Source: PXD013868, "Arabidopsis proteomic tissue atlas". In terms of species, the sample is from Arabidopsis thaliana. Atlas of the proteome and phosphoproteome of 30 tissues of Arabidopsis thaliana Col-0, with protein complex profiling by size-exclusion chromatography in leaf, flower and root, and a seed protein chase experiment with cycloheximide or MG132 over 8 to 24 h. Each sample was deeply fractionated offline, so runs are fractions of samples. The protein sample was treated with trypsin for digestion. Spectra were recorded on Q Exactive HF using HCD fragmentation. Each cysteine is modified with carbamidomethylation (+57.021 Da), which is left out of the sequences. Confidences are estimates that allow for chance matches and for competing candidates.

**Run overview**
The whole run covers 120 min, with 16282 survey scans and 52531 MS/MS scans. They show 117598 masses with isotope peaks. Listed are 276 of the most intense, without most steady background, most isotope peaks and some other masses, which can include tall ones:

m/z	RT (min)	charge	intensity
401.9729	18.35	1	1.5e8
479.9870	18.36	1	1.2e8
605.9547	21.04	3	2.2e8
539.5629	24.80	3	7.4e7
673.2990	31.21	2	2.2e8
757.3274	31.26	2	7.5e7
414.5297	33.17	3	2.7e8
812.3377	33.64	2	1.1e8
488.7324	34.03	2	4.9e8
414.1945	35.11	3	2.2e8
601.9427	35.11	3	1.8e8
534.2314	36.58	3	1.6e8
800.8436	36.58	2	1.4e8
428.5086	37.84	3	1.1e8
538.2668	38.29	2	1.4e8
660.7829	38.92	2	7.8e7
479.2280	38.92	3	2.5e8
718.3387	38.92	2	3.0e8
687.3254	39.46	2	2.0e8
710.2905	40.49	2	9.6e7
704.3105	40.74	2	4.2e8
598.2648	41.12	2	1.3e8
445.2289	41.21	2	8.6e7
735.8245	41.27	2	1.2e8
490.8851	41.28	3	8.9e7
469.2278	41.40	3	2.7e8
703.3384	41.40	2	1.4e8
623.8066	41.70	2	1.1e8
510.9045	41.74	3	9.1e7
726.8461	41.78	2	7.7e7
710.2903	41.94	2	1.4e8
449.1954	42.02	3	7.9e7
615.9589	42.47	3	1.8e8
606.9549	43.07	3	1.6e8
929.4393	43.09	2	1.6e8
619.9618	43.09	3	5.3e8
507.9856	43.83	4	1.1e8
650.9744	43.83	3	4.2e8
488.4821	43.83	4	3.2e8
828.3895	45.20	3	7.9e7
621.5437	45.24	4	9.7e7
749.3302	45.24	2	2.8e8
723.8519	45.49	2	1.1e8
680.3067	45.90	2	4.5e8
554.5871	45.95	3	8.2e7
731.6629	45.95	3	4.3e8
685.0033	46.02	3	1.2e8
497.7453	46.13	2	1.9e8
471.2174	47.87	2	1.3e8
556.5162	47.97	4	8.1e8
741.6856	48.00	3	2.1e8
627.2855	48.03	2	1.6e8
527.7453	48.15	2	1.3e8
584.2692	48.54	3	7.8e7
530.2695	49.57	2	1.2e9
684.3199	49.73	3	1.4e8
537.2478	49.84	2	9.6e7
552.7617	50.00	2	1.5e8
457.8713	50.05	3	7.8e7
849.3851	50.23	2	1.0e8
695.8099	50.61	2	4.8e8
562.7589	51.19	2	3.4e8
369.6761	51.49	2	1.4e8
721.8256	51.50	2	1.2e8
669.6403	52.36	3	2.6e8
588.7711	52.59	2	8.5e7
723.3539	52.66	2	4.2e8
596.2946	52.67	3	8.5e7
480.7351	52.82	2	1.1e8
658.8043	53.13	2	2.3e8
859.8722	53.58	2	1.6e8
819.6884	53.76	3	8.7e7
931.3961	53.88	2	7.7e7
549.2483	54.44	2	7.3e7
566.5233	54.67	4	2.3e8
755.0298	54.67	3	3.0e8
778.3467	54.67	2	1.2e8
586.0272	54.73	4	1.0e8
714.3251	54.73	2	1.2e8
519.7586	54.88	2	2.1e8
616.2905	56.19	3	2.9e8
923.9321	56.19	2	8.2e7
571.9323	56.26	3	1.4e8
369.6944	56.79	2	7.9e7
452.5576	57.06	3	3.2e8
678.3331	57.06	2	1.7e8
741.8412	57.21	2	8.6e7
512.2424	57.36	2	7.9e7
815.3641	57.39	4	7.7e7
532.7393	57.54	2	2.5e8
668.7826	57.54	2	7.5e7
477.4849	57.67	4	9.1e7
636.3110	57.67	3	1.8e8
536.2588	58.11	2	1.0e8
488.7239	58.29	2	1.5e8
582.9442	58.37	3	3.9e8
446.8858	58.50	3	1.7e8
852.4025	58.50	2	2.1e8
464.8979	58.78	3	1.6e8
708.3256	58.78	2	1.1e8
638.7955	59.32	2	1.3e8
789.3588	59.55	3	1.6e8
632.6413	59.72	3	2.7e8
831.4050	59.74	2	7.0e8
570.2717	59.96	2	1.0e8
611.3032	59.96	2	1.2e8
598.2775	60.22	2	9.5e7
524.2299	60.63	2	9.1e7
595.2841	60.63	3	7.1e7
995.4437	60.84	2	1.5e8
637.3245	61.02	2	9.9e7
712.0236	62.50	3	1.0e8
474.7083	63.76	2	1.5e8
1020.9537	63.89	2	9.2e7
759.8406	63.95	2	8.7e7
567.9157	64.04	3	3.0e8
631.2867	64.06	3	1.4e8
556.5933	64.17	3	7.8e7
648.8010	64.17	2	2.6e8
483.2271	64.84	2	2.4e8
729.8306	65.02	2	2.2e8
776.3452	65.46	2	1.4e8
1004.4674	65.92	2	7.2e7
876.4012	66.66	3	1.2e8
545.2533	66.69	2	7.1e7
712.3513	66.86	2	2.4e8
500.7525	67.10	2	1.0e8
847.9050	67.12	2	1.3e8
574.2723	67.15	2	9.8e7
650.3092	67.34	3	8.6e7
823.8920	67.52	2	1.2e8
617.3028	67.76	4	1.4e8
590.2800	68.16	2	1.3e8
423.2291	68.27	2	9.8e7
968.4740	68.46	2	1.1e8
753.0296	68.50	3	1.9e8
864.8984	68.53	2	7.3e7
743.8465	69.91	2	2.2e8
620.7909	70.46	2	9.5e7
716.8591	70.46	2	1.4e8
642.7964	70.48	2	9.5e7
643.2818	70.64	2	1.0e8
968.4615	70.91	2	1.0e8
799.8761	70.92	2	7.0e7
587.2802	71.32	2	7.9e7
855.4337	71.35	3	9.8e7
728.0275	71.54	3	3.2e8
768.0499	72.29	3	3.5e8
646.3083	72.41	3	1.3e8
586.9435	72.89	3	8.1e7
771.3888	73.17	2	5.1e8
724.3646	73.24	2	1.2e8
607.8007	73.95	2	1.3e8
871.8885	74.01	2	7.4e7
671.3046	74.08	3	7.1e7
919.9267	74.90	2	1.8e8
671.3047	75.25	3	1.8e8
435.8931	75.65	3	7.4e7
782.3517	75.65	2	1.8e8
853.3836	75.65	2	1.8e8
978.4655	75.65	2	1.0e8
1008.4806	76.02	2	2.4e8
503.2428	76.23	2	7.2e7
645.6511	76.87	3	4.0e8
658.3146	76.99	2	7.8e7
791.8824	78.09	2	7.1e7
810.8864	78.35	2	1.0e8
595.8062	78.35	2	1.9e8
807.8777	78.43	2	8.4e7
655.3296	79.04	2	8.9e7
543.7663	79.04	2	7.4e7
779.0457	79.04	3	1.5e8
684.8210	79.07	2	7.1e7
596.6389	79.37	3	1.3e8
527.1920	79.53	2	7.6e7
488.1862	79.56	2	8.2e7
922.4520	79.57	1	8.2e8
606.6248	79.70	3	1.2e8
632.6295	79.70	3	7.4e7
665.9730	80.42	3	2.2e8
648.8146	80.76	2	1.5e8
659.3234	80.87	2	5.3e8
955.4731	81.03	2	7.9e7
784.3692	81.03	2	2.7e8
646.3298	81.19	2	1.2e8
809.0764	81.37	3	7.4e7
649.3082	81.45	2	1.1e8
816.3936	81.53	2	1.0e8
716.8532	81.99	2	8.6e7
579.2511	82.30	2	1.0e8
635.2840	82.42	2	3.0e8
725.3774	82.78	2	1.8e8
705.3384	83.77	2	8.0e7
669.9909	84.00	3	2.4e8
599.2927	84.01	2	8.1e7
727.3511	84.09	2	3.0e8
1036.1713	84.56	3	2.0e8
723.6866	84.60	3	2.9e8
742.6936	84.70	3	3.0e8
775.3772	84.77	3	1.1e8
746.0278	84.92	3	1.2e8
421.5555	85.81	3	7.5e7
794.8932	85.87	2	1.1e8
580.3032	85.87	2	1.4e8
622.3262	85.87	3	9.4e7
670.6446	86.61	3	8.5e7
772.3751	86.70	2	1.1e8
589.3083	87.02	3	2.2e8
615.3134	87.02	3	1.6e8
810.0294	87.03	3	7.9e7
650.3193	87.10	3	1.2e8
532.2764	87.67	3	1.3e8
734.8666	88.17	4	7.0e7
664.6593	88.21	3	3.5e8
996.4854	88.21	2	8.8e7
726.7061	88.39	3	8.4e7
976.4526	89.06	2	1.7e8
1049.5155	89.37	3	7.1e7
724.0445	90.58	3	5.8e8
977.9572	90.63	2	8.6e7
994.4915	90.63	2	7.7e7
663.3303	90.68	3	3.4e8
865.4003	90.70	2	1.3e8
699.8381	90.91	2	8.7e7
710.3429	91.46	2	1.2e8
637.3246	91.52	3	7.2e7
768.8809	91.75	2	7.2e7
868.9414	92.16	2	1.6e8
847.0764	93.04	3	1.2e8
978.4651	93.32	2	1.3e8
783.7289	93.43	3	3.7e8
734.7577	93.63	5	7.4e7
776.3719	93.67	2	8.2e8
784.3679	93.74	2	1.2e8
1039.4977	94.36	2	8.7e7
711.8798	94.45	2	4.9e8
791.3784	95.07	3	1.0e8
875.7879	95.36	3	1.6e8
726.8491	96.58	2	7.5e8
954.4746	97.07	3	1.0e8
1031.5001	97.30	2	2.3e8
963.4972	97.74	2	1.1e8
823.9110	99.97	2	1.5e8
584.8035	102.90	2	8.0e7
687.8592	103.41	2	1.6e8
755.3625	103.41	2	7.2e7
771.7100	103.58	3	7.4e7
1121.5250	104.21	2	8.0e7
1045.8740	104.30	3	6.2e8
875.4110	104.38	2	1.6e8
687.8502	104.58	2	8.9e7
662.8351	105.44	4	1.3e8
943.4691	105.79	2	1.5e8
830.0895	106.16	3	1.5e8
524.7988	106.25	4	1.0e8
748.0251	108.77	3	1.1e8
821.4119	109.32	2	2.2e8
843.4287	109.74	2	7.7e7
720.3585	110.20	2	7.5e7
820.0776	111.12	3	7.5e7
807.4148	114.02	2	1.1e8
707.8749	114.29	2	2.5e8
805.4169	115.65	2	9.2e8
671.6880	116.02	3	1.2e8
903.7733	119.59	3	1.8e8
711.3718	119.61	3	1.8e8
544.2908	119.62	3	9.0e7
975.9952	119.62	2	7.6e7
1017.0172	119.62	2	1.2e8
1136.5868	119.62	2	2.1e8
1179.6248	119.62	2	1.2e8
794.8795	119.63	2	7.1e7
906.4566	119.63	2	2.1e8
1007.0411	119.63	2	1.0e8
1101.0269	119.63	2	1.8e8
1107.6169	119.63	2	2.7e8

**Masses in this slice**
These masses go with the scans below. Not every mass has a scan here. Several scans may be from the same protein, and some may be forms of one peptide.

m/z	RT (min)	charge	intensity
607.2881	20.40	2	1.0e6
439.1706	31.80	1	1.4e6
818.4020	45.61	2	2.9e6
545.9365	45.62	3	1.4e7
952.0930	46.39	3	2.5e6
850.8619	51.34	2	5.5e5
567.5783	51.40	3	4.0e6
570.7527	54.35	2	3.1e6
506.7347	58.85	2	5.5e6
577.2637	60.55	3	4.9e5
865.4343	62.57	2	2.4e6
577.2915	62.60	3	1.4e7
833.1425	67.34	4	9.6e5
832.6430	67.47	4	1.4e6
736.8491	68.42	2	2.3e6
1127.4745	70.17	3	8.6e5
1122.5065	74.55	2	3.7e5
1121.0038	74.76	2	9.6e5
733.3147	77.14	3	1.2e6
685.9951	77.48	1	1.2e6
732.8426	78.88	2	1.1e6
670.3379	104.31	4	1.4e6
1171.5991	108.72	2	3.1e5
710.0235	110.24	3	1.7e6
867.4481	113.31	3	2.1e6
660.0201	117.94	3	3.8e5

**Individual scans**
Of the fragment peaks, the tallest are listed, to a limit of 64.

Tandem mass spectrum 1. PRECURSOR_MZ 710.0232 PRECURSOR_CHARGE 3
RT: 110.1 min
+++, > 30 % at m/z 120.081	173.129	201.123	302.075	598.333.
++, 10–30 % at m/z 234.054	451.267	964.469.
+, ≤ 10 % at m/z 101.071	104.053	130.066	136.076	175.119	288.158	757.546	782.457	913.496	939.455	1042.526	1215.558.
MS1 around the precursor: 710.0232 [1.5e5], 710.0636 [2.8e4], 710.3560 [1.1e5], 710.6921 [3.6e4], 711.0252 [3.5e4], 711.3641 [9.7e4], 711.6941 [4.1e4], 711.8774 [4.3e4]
ID: TVSALSHNEFEMALFYLR (99%)
What each peak is: 104.053 (immonium M); 120.081 (immonium F); 136.076 (immonium Y); 173.129 (a_2); 175.119 (y_1); 201.123 (b_2); 288.158 (b_3); 451.267 (y_3); 598.333 (y_4); 782.457 (y_6); 913.496 (y_7); 939.455 (b_9); 964.469 (y_16++); 1042.526 (y_8); 1215.558 (b_11)

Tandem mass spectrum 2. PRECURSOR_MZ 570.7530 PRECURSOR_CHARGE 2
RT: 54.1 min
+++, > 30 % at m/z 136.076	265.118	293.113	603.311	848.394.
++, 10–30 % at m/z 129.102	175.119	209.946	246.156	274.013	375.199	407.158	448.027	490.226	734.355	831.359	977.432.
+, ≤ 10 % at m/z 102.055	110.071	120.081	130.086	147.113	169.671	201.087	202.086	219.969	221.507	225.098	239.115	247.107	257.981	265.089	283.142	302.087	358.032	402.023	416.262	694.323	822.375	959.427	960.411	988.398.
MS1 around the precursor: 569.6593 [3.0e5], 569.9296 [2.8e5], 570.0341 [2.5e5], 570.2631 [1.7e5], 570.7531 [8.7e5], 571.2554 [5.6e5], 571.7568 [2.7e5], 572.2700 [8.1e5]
ID: YENMLDEAR (99%)
What each peak is: 102.055 (immonium E); 136.076 (immonium Y); 175.119 (y_1); 201.087 (int EA); 246.156 (y_2); 265.118 (a_2); 293.113 (b_2); 375.199 (y_3); 407.158 (b_3); 490.226 (y_4); 603.311 (y_5); 734.355 (y_6); 848.394 (y_7); 959.427 (y_8-H2O); 960.411 (y_8-NH3); 977.432 (y_8)

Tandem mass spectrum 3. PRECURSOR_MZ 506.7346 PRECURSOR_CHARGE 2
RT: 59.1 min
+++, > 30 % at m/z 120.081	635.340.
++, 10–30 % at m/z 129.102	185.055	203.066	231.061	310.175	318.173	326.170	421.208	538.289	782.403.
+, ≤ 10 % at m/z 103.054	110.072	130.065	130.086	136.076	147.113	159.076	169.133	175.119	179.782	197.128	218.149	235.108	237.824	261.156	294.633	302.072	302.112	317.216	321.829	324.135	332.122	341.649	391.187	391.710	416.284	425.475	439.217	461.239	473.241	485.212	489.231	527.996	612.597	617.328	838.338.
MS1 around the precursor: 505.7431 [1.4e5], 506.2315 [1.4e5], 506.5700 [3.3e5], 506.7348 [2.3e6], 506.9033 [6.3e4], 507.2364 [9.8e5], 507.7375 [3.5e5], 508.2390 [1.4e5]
ID: DDFPVEYK (99%)
What each peak is: 120.081 (immonium F); 129.102 (y_1-H2O); 130.086 (y_1-NH3); 136.076 (immonium Y); 147.113 (y_1); 169.133 (int PV-CO); 197.128 (int PV); 203.066 (a_2); 231.061 (b_2); 310.175 (y_2); 318.173 (y_5++); 326.170 (int PVE); 391.710 (y_6++); 421.208 (y_3-H2O); 439.217 (y_3); 473.241 (int FPVE); 489.231 (int PVEY); 538.289 (y_4); 617.328 (y_5-H2O); 635.340 (y_5); 782.403 (y_6)

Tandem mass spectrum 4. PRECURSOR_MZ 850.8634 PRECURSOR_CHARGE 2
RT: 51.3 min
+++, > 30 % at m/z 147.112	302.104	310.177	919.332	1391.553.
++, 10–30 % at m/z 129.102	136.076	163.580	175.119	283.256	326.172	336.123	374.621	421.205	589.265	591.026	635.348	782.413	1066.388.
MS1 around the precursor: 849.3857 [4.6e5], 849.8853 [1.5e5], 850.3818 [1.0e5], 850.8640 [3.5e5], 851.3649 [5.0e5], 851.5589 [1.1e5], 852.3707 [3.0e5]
Compared with scan 3, the neutral mass is about 688.26 Da heavier. Recurring here: scan 3's y_1, y_2, y_5 and y_6. Shifted by that mass: scan 3's b_2 to 919.332 (b_7 here).
ID: EECNRDDFPVEYK (90%)
What each peak is: 129.102 (y_1-H2O); 136.076 (immonium Y); 147.112 (y_1); 310.177 (y_2); 326.172 (int PVE); 421.205 (y_3-H2O); 635.348 (y_5); 782.413 (y_6); 919.332 (b_7); 1066.388 (b_8); 1391.553 (b_11)

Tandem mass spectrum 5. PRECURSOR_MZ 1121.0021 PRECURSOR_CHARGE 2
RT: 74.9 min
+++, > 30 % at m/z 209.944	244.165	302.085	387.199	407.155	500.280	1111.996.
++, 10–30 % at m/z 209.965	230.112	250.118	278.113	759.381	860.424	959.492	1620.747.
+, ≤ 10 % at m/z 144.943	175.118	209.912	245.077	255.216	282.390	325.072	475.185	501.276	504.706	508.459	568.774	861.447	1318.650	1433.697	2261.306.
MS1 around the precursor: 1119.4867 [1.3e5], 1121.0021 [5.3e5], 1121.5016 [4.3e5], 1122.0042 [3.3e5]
ID: QTFDESNTEETVTCVLPDR (99%)
What each peak is: 175.118 (y_1); 230.112 (b_2); 245.077 (int DE); 387.199 (y_3); 475.185 (b_4-NH3); 500.280 (y_4); 759.381 (y_6); 860.424 (y_7); 959.492 (y_8); 1111.996 (precursor-H2O++); 1620.747 (y_14)

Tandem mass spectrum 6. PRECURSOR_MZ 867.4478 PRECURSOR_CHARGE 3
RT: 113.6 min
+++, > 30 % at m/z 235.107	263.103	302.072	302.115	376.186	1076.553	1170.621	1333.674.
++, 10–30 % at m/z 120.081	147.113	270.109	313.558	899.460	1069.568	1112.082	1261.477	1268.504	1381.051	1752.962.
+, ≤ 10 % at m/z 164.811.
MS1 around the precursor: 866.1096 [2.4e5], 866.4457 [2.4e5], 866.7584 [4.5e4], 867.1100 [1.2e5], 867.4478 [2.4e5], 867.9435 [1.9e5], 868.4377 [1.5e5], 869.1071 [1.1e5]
ID: no peptide assigned

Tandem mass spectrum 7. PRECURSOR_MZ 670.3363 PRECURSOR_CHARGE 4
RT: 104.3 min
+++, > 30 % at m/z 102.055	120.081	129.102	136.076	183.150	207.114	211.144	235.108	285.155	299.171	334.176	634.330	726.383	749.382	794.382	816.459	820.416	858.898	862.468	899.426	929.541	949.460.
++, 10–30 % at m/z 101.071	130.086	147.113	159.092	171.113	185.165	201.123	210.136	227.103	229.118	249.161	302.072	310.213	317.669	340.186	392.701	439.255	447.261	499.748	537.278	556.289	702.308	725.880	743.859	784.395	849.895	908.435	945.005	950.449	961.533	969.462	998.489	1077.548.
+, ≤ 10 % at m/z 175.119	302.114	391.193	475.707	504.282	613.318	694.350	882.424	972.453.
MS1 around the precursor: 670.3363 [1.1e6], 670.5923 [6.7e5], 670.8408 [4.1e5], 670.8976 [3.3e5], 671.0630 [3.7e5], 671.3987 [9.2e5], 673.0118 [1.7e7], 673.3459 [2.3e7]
ID: KLAESYGLVETDFFKEWPSQFR isolated at M+1 (99%)
What each peak is: 101.071 (immonium Q); 102.055 (immonium E); 120.081 (immonium F); 136.076 (immonium Y); 159.092 (immonium W); 175.119 (y_1); 317.669 (y_5++); 334.176 (int YGL); 537.278 (y_4); 634.330 (y_5); 743.859 (y_11++); 749.382 (b_7); 794.382 (y_12++); 820.416 (y_6); 849.895 (y_13-H2O++); 858.898 (y_13++); 862.468 (b_8); 899.426 (y_14-H2O++); 908.435 (y_14++); 949.460 (y_7); 961.533 (b_9); 1077.548 (y_8)

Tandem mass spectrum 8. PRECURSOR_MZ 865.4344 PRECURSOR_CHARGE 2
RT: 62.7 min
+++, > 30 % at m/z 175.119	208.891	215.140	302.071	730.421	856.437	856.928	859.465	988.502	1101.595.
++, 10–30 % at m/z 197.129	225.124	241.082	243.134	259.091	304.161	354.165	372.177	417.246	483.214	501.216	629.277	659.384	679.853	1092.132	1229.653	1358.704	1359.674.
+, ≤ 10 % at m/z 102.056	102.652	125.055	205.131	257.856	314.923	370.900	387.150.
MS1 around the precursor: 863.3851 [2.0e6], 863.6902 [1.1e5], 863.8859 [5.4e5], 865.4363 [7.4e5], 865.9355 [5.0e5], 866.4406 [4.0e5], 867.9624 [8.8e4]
ID: ELEEQLEEANKLER (99%)
What each peak is: 102.056 (a_1); 175.119 (y_1); 215.140 (a_2); 225.124 (b_2-H2O); 241.082 (int EE-H2O); 243.134 (b_2); 259.091 (int EE); 304.161 (y_2); 354.165 (b_3-H2O); 372.177 (b_3); 387.150 (int EEQ); 417.246 (y_3); 483.214 (b_4-H2O); 501.216 (b_4); 629.277 (b_5); 659.384 (y_5); 679.853 (y_11++); 730.421 (y_6); 856.437 (precursor-H2O++); 856.928 (precursor-NH3++); 859.465 (y_7); 988.502 (y_8); 1101.595 (y_9); 1229.653 (y_10); 1358.704 (y_11)

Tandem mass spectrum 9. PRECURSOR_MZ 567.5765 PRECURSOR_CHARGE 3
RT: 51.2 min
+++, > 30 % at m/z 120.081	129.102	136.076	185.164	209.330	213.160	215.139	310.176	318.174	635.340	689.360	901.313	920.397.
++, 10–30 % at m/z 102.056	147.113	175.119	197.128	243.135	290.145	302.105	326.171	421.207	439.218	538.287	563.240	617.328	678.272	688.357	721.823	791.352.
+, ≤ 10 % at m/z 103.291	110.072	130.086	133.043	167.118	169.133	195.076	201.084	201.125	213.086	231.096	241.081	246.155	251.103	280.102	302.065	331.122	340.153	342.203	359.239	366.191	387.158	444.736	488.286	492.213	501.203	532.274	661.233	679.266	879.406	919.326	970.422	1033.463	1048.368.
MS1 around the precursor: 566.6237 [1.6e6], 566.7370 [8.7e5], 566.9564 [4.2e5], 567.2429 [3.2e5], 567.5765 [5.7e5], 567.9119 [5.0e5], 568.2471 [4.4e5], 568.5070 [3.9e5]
Same neutral mass as scan 4, in a different charge state and at about the same time. Recurring here: scan 4's b_7, y_1, y_2 and y_5.
ID: EECNRDDFPVEYK (99%)
What each peak is: 102.056 (a_1); 120.081 (immonium F); 129.102 (y_1-H2O); 130.086 (y_1-NH3); 133.043 (immonium C(cam)); 136.076 (immonium Y); 147.113 (y_1); 169.133 (int PV-CO); 197.128 (int PV); 231.096 (a_2); 241.081 (b_2-H2O); 310.176 (y_2); 318.174 (y_5++); 326.171 (int PVE); 421.207 (y_3-H2O); 439.218 (y_3); 501.203 (int NRDD); 538.287 (y_4); 617.328 (y_5-H2O); 635.340 (y_5); 721.823 (y_11++); 901.313 (b_7-H2O); 919.326 (b_7)

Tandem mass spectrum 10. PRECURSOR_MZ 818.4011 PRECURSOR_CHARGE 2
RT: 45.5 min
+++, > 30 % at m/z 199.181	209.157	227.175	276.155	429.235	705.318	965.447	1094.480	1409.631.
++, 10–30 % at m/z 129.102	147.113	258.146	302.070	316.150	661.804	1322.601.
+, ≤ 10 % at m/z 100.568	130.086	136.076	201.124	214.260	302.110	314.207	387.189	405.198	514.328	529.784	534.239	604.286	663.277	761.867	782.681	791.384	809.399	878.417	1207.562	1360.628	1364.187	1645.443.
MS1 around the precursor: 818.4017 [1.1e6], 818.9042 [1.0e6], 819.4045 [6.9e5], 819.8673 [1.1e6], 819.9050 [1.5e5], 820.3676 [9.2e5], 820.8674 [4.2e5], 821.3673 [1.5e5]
ID: LLSDLESSKEEEEK (99%)
What each peak is: 129.102 (y_1-H2O); 130.086 (y_1-NH3); 147.113 (y_1); 199.181 (a_2); 201.124 (int LS); 227.175 (b_2); 258.146 (y_2-H2O); 276.155 (y_2); 314.207 (b_3); 316.150 (int LSD); 387.189 (y_3-H2O); 405.198 (y_3); 429.235 (b_4); 534.239 (y_4); 604.286 (y_10++); 661.804 (y_11++); 663.277 (y_5); 705.318 (y_12++); 761.867 (y_13++); 791.384 (y_6); 809.399 (precursor-H2O++); 878.417 (y_7); 965.447 (y_8); 1094.480 (y_9); 1207.562 (y_10); 1322.601 (y_11); 1360.628 (b_12); 1409.631 (y_12)

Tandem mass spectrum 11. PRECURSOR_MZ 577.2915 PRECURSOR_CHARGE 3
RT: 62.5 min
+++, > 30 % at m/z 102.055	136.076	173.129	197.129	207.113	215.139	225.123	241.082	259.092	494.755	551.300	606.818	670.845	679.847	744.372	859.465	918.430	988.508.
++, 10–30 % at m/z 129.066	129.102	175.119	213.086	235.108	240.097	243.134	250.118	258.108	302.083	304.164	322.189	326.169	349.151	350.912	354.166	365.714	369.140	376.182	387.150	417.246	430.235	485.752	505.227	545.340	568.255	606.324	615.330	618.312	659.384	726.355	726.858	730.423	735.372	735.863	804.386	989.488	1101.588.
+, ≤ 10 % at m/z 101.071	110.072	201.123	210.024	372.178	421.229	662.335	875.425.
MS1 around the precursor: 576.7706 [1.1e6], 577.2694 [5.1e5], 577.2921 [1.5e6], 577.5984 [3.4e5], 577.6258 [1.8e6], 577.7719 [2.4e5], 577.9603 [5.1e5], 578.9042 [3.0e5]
The same neutral mass as scan 8, in a different charge state and at about the same time. The peaks in common include scan 8's y_2, y_3, y_5, y_6, y_7, y_8, y_9 and y_11++.
ID: ELEEQLEEANKLER (99%)
What each peak is: 101.071 (immonium Q); 102.055 (a_1); 175.119 (y_1); 215.139 (a_2); 225.123 (b_2-H2O); 240.097 (int EQ-H2O); 241.082 (int EE-H2O); 243.134 (b_2); 258.108 (int EQ); 259.092 (int EE); 304.164 (y_2); 354.166 (b_3-H2O); 365.714 (y_6++); 369.140 (int EEQ-H2O); 372.178 (b_3); 387.150 (int EEQ); 417.246 (y_3); 421.229 (y_7-H2O++); 430.235 (y_7++); 485.752 (y_8-H2O++); 494.755 (y_8++); 545.340 (y_4); 551.300 (y_9++); 606.324 (y_10-H2O++); 606.818 (y_10-NH3++); 615.330 (y_10++); 659.384 (y_5); 670.845 (y_11-H2O++); 679.847 (y_11++); 730.423 (y_6); 735.372 (y_12-H2O++); 735.863 (y_12-NH3++); 744.372 (y_12++); 859.465 (y_7); 988.508 (y_8); 1101.588 (y_9)

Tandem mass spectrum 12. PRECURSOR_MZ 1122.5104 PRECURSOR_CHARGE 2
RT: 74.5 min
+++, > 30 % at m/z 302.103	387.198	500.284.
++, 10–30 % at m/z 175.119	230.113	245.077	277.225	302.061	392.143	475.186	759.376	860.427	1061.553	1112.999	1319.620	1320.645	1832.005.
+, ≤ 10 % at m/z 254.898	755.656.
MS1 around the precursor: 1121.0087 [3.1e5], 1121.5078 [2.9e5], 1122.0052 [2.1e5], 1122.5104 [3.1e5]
ID: QTFDESNTEETVTCVLPDR isolated at M+3 (90%)
What each peak is: 175.119 (y_1); 230.113 (b_2); 245.077 (int DE); 387.198 (y_3); 392.143 (int FDE); 475.186 (b_4-NH3); 500.284 (y_4); 759.376 (y_6); 860.427 (y_7)

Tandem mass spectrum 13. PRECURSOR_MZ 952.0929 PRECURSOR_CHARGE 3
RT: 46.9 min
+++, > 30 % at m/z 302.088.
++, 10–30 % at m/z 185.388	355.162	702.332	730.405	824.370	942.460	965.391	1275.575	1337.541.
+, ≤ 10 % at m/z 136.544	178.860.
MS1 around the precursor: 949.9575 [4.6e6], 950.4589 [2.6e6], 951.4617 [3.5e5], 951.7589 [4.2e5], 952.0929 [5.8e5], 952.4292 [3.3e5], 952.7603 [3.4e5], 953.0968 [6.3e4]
ID: VETLDHEPPQEQISNGNSNGNGMEEK isolated at M+1 (60%)
What each peak is: 824.370 (b_7); 965.391 (y_9); 1275.575 (b_11); 1337.541 (y_13)

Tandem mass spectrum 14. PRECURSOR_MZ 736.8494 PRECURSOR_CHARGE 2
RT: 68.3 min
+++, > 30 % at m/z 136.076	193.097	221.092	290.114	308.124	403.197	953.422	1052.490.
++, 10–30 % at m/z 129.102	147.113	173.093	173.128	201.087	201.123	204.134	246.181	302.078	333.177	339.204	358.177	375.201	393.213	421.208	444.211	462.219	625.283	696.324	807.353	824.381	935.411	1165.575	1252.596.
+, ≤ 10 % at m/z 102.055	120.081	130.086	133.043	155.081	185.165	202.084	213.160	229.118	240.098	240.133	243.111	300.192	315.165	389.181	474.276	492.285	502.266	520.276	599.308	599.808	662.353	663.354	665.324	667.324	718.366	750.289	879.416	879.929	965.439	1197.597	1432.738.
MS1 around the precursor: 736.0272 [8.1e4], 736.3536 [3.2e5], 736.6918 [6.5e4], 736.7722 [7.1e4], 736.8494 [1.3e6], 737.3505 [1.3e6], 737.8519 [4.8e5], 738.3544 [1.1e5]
ID: GYSLVEQAYEEGK (99%)
What each peak is: 102.055 (immonium E); 129.102 (y_1-H2O); 130.086 (y_1-NH3); 136.076 (immonium Y); 147.113 (y_1); 173.128 (int SL-CO); 185.165 (int LV-CO); 193.097 (a_2); 201.123 (int SL); 204.134 (y_2); 213.160 (int LV); 221.092 (b_2); 229.118 (int VE); 290.114 (b_3-H2O); 300.192 (int SLV); 308.124 (b_3); 315.165 (y_3-H2O); 333.177 (y_3); 393.213 (a_4); 403.197 (b_4-H2O); 421.208 (b_4); 444.211 (y_4-H2O); 462.219 (y_4); 492.285 (a_5); 502.266 (b_5-H2O); 520.276 (b_5); 625.283 (y_5); 696.324 (y_6); 807.353 (y_7-NH3); 824.381 (y_7); 935.411 (y_8-H2O); 953.422 (y_8); 1052.490 (y_9); 1165.575 (y_10); 1252.596 (y_11)

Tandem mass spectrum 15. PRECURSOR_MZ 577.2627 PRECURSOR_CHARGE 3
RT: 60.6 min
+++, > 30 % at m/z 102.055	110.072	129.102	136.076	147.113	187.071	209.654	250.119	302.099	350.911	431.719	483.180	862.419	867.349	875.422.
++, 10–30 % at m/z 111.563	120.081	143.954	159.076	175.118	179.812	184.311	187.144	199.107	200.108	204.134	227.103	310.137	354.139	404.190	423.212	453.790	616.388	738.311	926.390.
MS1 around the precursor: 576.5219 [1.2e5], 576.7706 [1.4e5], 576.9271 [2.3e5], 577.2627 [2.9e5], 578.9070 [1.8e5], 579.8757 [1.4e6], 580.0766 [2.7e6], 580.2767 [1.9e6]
ID: unknown

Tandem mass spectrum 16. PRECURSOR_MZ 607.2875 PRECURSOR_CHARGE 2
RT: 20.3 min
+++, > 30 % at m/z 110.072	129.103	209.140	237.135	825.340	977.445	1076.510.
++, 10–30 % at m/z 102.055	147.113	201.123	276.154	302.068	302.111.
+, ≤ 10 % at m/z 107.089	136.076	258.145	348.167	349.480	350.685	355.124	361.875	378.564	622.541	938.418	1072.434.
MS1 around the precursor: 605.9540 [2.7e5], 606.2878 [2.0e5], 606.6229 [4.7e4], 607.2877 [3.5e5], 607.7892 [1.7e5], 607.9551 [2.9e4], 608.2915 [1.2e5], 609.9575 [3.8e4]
ID: HVEENSEIEK (99%)
What each peak is: 102.055 (immonium E); 110.072 (immonium H); 129.103 (y_1-H2O); 147.113 (y_1); 209.140 (a_2); 237.135 (b_2); 258.145 (y_2-H2O); 276.154 (y_2); 348.167 (b_3-H2O); 825.340 (b_7); 938.418 (b_8); 977.445 (y_8); 1076.510 (y_9)

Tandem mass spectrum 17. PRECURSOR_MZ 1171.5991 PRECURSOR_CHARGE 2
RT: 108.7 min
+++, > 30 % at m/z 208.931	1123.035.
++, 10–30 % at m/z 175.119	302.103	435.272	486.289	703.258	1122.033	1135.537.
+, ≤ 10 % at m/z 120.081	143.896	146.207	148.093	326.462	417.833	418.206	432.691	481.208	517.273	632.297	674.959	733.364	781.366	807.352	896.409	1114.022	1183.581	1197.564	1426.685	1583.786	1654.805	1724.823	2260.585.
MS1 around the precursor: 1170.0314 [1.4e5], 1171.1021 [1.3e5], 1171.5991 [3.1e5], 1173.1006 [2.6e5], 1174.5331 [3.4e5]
ID: AAFGLGVAATALNSSLYTVDGGER isolated at M+2 (90%)
What each peak is: 120.081 (immonium F); 175.119 (y_1); 418.206 (y_4); 517.273 (b_6); 632.297 (y_6); 896.409 (y_8); 1183.581 (y_11); 1724.823 (y_17)

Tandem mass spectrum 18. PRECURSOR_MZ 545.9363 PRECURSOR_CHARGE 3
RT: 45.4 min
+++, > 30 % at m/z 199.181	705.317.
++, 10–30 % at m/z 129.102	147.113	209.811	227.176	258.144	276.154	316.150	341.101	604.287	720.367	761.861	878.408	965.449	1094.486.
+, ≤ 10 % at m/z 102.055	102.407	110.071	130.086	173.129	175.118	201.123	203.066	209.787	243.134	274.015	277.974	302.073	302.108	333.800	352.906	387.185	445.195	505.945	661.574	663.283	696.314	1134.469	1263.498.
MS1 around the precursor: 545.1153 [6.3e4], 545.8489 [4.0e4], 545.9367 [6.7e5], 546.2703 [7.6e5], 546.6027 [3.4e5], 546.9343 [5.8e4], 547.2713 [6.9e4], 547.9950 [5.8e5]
The same neutral mass as scan 10, in a different charge state and at about the same time. Recurring here: scan 10's y_2, y_5, y_7, y_8, y_9, y_10++, y_12++ and y_13++.
ID: LLSDLESSKEEEEK (99%)
What each peak is: 102.055 (immonium E); 129.102 (y_1-H2O); 130.086 (y_1-NH3); 147.113 (y_1); 173.129 (int LS-CO); 199.181 (a_2); 201.123 (int LS); 203.066 (int SD); 227.176 (b_2); 243.134 (int LE); 258.144 (y_2-H2O); 276.154 (y_2); 316.150 (int LSD); 387.185 (y_3-H2O); 445.195 (int SDLE); 604.287 (y_10++); 663.283 (y_5); 696.314 (y_12-H2O++); 705.317 (y_12++); 761.861 (y_13++); 878.408 (y_7); 965.449 (y_8); 1094.486 (y_9)

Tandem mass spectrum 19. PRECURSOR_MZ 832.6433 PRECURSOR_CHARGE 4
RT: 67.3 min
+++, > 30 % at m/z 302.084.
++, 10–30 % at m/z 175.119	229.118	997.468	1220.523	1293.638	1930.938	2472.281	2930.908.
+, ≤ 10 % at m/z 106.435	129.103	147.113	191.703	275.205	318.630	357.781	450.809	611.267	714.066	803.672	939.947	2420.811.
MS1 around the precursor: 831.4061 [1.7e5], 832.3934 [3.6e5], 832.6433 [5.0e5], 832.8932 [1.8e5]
ID: IDESDKTSTENIDETGNALTAEDQLTMEKK isolated at M+1 (60%)
What each peak is: 129.103 (y_1-H2O); 147.113 (y_1); 229.118 (b_2); 275.205 (y_2); 939.947 (y_17++); 997.468 (y_18++); 1220.523 (b_11); 1293.638 (y_11)

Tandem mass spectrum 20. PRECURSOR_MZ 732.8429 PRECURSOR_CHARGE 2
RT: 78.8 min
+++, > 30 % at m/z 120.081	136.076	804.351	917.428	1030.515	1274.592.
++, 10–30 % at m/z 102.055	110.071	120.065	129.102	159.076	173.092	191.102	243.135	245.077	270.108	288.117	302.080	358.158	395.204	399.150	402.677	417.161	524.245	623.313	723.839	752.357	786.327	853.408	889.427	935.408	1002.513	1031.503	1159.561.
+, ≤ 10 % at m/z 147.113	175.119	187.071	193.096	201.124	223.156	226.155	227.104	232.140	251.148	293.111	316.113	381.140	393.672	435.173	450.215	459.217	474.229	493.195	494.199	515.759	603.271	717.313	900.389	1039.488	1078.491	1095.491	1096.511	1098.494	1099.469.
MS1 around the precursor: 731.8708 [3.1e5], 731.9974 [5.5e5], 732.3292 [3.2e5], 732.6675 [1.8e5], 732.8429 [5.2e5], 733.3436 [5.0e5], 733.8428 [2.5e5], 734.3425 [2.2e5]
ID: RWMENSLIEDAT (99%)
What each peak is: 102.055 (y_1-H2O); 120.065 (y_1); 159.076 (int DA-CO); 173.092 (y_2-H2O); 187.071 (int DA); 191.102 (y_2); 201.124 (int SL); 243.135 (int IE); 245.077 (int ED); 288.117 (y_3-H2O); 316.113 (int EDA); 393.672 (b_6-H2O++); 402.677 (b_6++); 417.161 (y_4-H2O); 435.173 (y_4); 450.215 (b_7-H2O++); 459.217 (b_7++); 474.229 (b_3); 515.759 (b_8++); 603.271 (b_4); 717.313 (b_5); 723.839 (precursor-H2O++); 786.327 (b_6-H2O); 804.351 (b_6); 917.428 (b_7); 1002.513 (a_8); 1030.515 (b_8); 1159.561 (b_9); 1274.592 (b_10)

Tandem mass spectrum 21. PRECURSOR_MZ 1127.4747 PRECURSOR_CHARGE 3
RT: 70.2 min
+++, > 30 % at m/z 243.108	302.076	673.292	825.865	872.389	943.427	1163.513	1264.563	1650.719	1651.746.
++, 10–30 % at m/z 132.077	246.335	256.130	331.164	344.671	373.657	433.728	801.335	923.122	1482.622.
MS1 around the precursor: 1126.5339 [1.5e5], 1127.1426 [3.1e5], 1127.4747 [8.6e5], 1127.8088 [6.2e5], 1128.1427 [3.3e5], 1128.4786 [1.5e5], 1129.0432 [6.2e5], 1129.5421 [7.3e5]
ID: NQNSSSNSHYTSMYQPASMTGYAAQGYYDR isolated at M+1 (85%)
What each peak is: 243.108 (b_2); 256.130 (int PAS); 673.292 (y_5); 825.865 (y_15++); 872.389 (y_7); 943.427 (y_8); 1163.513 (y_10); 1264.563 (y_11); 1482.622 (y_13); 1650.719 (y_15)

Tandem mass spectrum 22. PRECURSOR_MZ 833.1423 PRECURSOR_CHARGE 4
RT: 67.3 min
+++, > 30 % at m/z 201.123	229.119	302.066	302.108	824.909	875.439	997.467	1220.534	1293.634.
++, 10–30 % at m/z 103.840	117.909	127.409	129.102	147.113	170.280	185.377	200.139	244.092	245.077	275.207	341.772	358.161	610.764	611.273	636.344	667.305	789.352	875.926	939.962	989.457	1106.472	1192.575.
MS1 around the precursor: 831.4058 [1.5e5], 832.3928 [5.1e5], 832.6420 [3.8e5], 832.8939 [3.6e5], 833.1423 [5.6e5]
ID: IDESDKTSTENIDETGNALTAEDQLTMEKK isolated at M+3 (90%)
What each peak is: 129.102 (y_1-H2O); 147.113 (y_1); 201.123 (a_2); 229.119 (b_2); 244.092 (int EN); 245.077 (int DE); 275.207 (y_2); 358.161 (b_3); 610.764 (b_11++); 636.344 (y_5); 667.305 (b_12++); 789.352 (b_7); 824.909 (y_15++); 875.439 (y_16++); 939.962 (y_17++); 997.467 (y_18++); 1106.472 (b_10); 1192.575 (y_10); 1220.534 (b_11); 1293.634 (y_11)

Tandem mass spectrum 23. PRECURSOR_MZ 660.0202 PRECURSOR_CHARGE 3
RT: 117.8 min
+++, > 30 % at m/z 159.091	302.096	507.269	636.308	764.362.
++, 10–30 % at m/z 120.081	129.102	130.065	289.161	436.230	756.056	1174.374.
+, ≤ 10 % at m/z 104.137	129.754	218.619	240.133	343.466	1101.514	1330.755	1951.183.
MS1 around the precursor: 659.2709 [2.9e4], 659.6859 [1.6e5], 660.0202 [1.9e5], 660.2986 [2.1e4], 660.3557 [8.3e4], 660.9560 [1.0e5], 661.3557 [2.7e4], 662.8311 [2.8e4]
ID: EKILTLLDTWQEAFGGR isolated at M+1 (90%)
What each peak is: 120.081 (immonium F); 159.091 (immonium W); 218.619 (y_4++); 240.133 (b_2-H2O); 289.161 (y_3); 436.230 (y_4); 507.269 (y_5); 636.308 (y_6); 764.362 (y_7)

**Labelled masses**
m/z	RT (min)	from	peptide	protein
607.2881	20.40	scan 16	HVEENSEIEK	At5g16730
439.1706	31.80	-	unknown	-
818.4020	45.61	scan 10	LLSDLESSKEEEEK	At5g16730
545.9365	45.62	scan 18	LLSDLESSKEEEEK	At5g16730
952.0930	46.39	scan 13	VETLDHEPPQEQISNGNSNGNGMEEK isolated at M+1 (uncertain)	At5g16730, if the peptide is right
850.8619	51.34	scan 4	EECNRDDFPVEYK	ECT4
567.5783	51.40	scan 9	EECNRDDFPVEYK	ECT4
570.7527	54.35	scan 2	YENMLDEAR	At5g16730 (or a close relative)
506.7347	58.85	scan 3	DDFPVEYK	ECT4
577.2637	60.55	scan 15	unknown	-
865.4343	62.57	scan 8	ELEEQLEEANKLER	At5g16730
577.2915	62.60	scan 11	ELEEQLEEANKLER	At5g16730
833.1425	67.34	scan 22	IDESDKTSTENIDETGNALTAEDQLTMEKK isolated at M+3	At5g16730
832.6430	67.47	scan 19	IDESDKTSTENIDETGNALTAEDQLTMEKK isolated at M+1 (uncertain)	At5g16730, if the peptide is right
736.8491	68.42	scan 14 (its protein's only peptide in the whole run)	GYSLVEQAYEEGK	At1g03100 (rests on one peptide)
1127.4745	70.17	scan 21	NQNSSSNSHYTSMYQPASMTGYAAQGYYDR isolated at M+1	ECT4
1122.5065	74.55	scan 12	QTFDESNTEETVTCVLPDR isolated at M+3	ECT4
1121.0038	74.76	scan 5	QTFDESNTEETVTCVLPDR	ECT4
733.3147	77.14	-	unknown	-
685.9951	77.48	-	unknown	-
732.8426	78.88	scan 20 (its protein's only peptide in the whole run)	RWMENSLIEDAT	SCPL49 (rests on one peptide)
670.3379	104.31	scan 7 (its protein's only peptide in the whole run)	KLAESYGLVETDFFKEWPSQFR isolated at M+1	DAO1 (rests on one peptide)
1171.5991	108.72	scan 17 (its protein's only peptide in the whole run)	AAFGLGVAATALNSSLYTVDGGER isolated at M+2	PHB4 (rests on one peptide)
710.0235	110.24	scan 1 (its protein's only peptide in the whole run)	TVSALSHNEFEMALFYLR	Transmembrane protein (A0A1I9LQC2) (rests on one peptide)
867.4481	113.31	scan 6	unknown	-
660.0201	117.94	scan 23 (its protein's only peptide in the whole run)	EKILTLLDTWQEAFGGR isolated at M+1	hypothetical protein (A0A7G2E6S2) (rests on one peptide)

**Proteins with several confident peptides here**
- Scans 2, 8, 10, 11, 16, 18 and 22: 5 peptides of WEB family protein At5g16730, chloroplastic (At5g16730, Q9LFE4). These scans cover residues 151-160, 328-341, 448-461, 513-521 and 800-829 of its 853 residues. 1 of the peptides could also come from a close relative. Scans 13 and 19 may belong here too.
- Scans 3, 4, 5, 9, 12 and 21: 4 peptides of YTH domain-containing protein ECT4 (ECT4, A0A1P8AS03). These scans cover residues 266-295 and 381-412 of its 605 residues.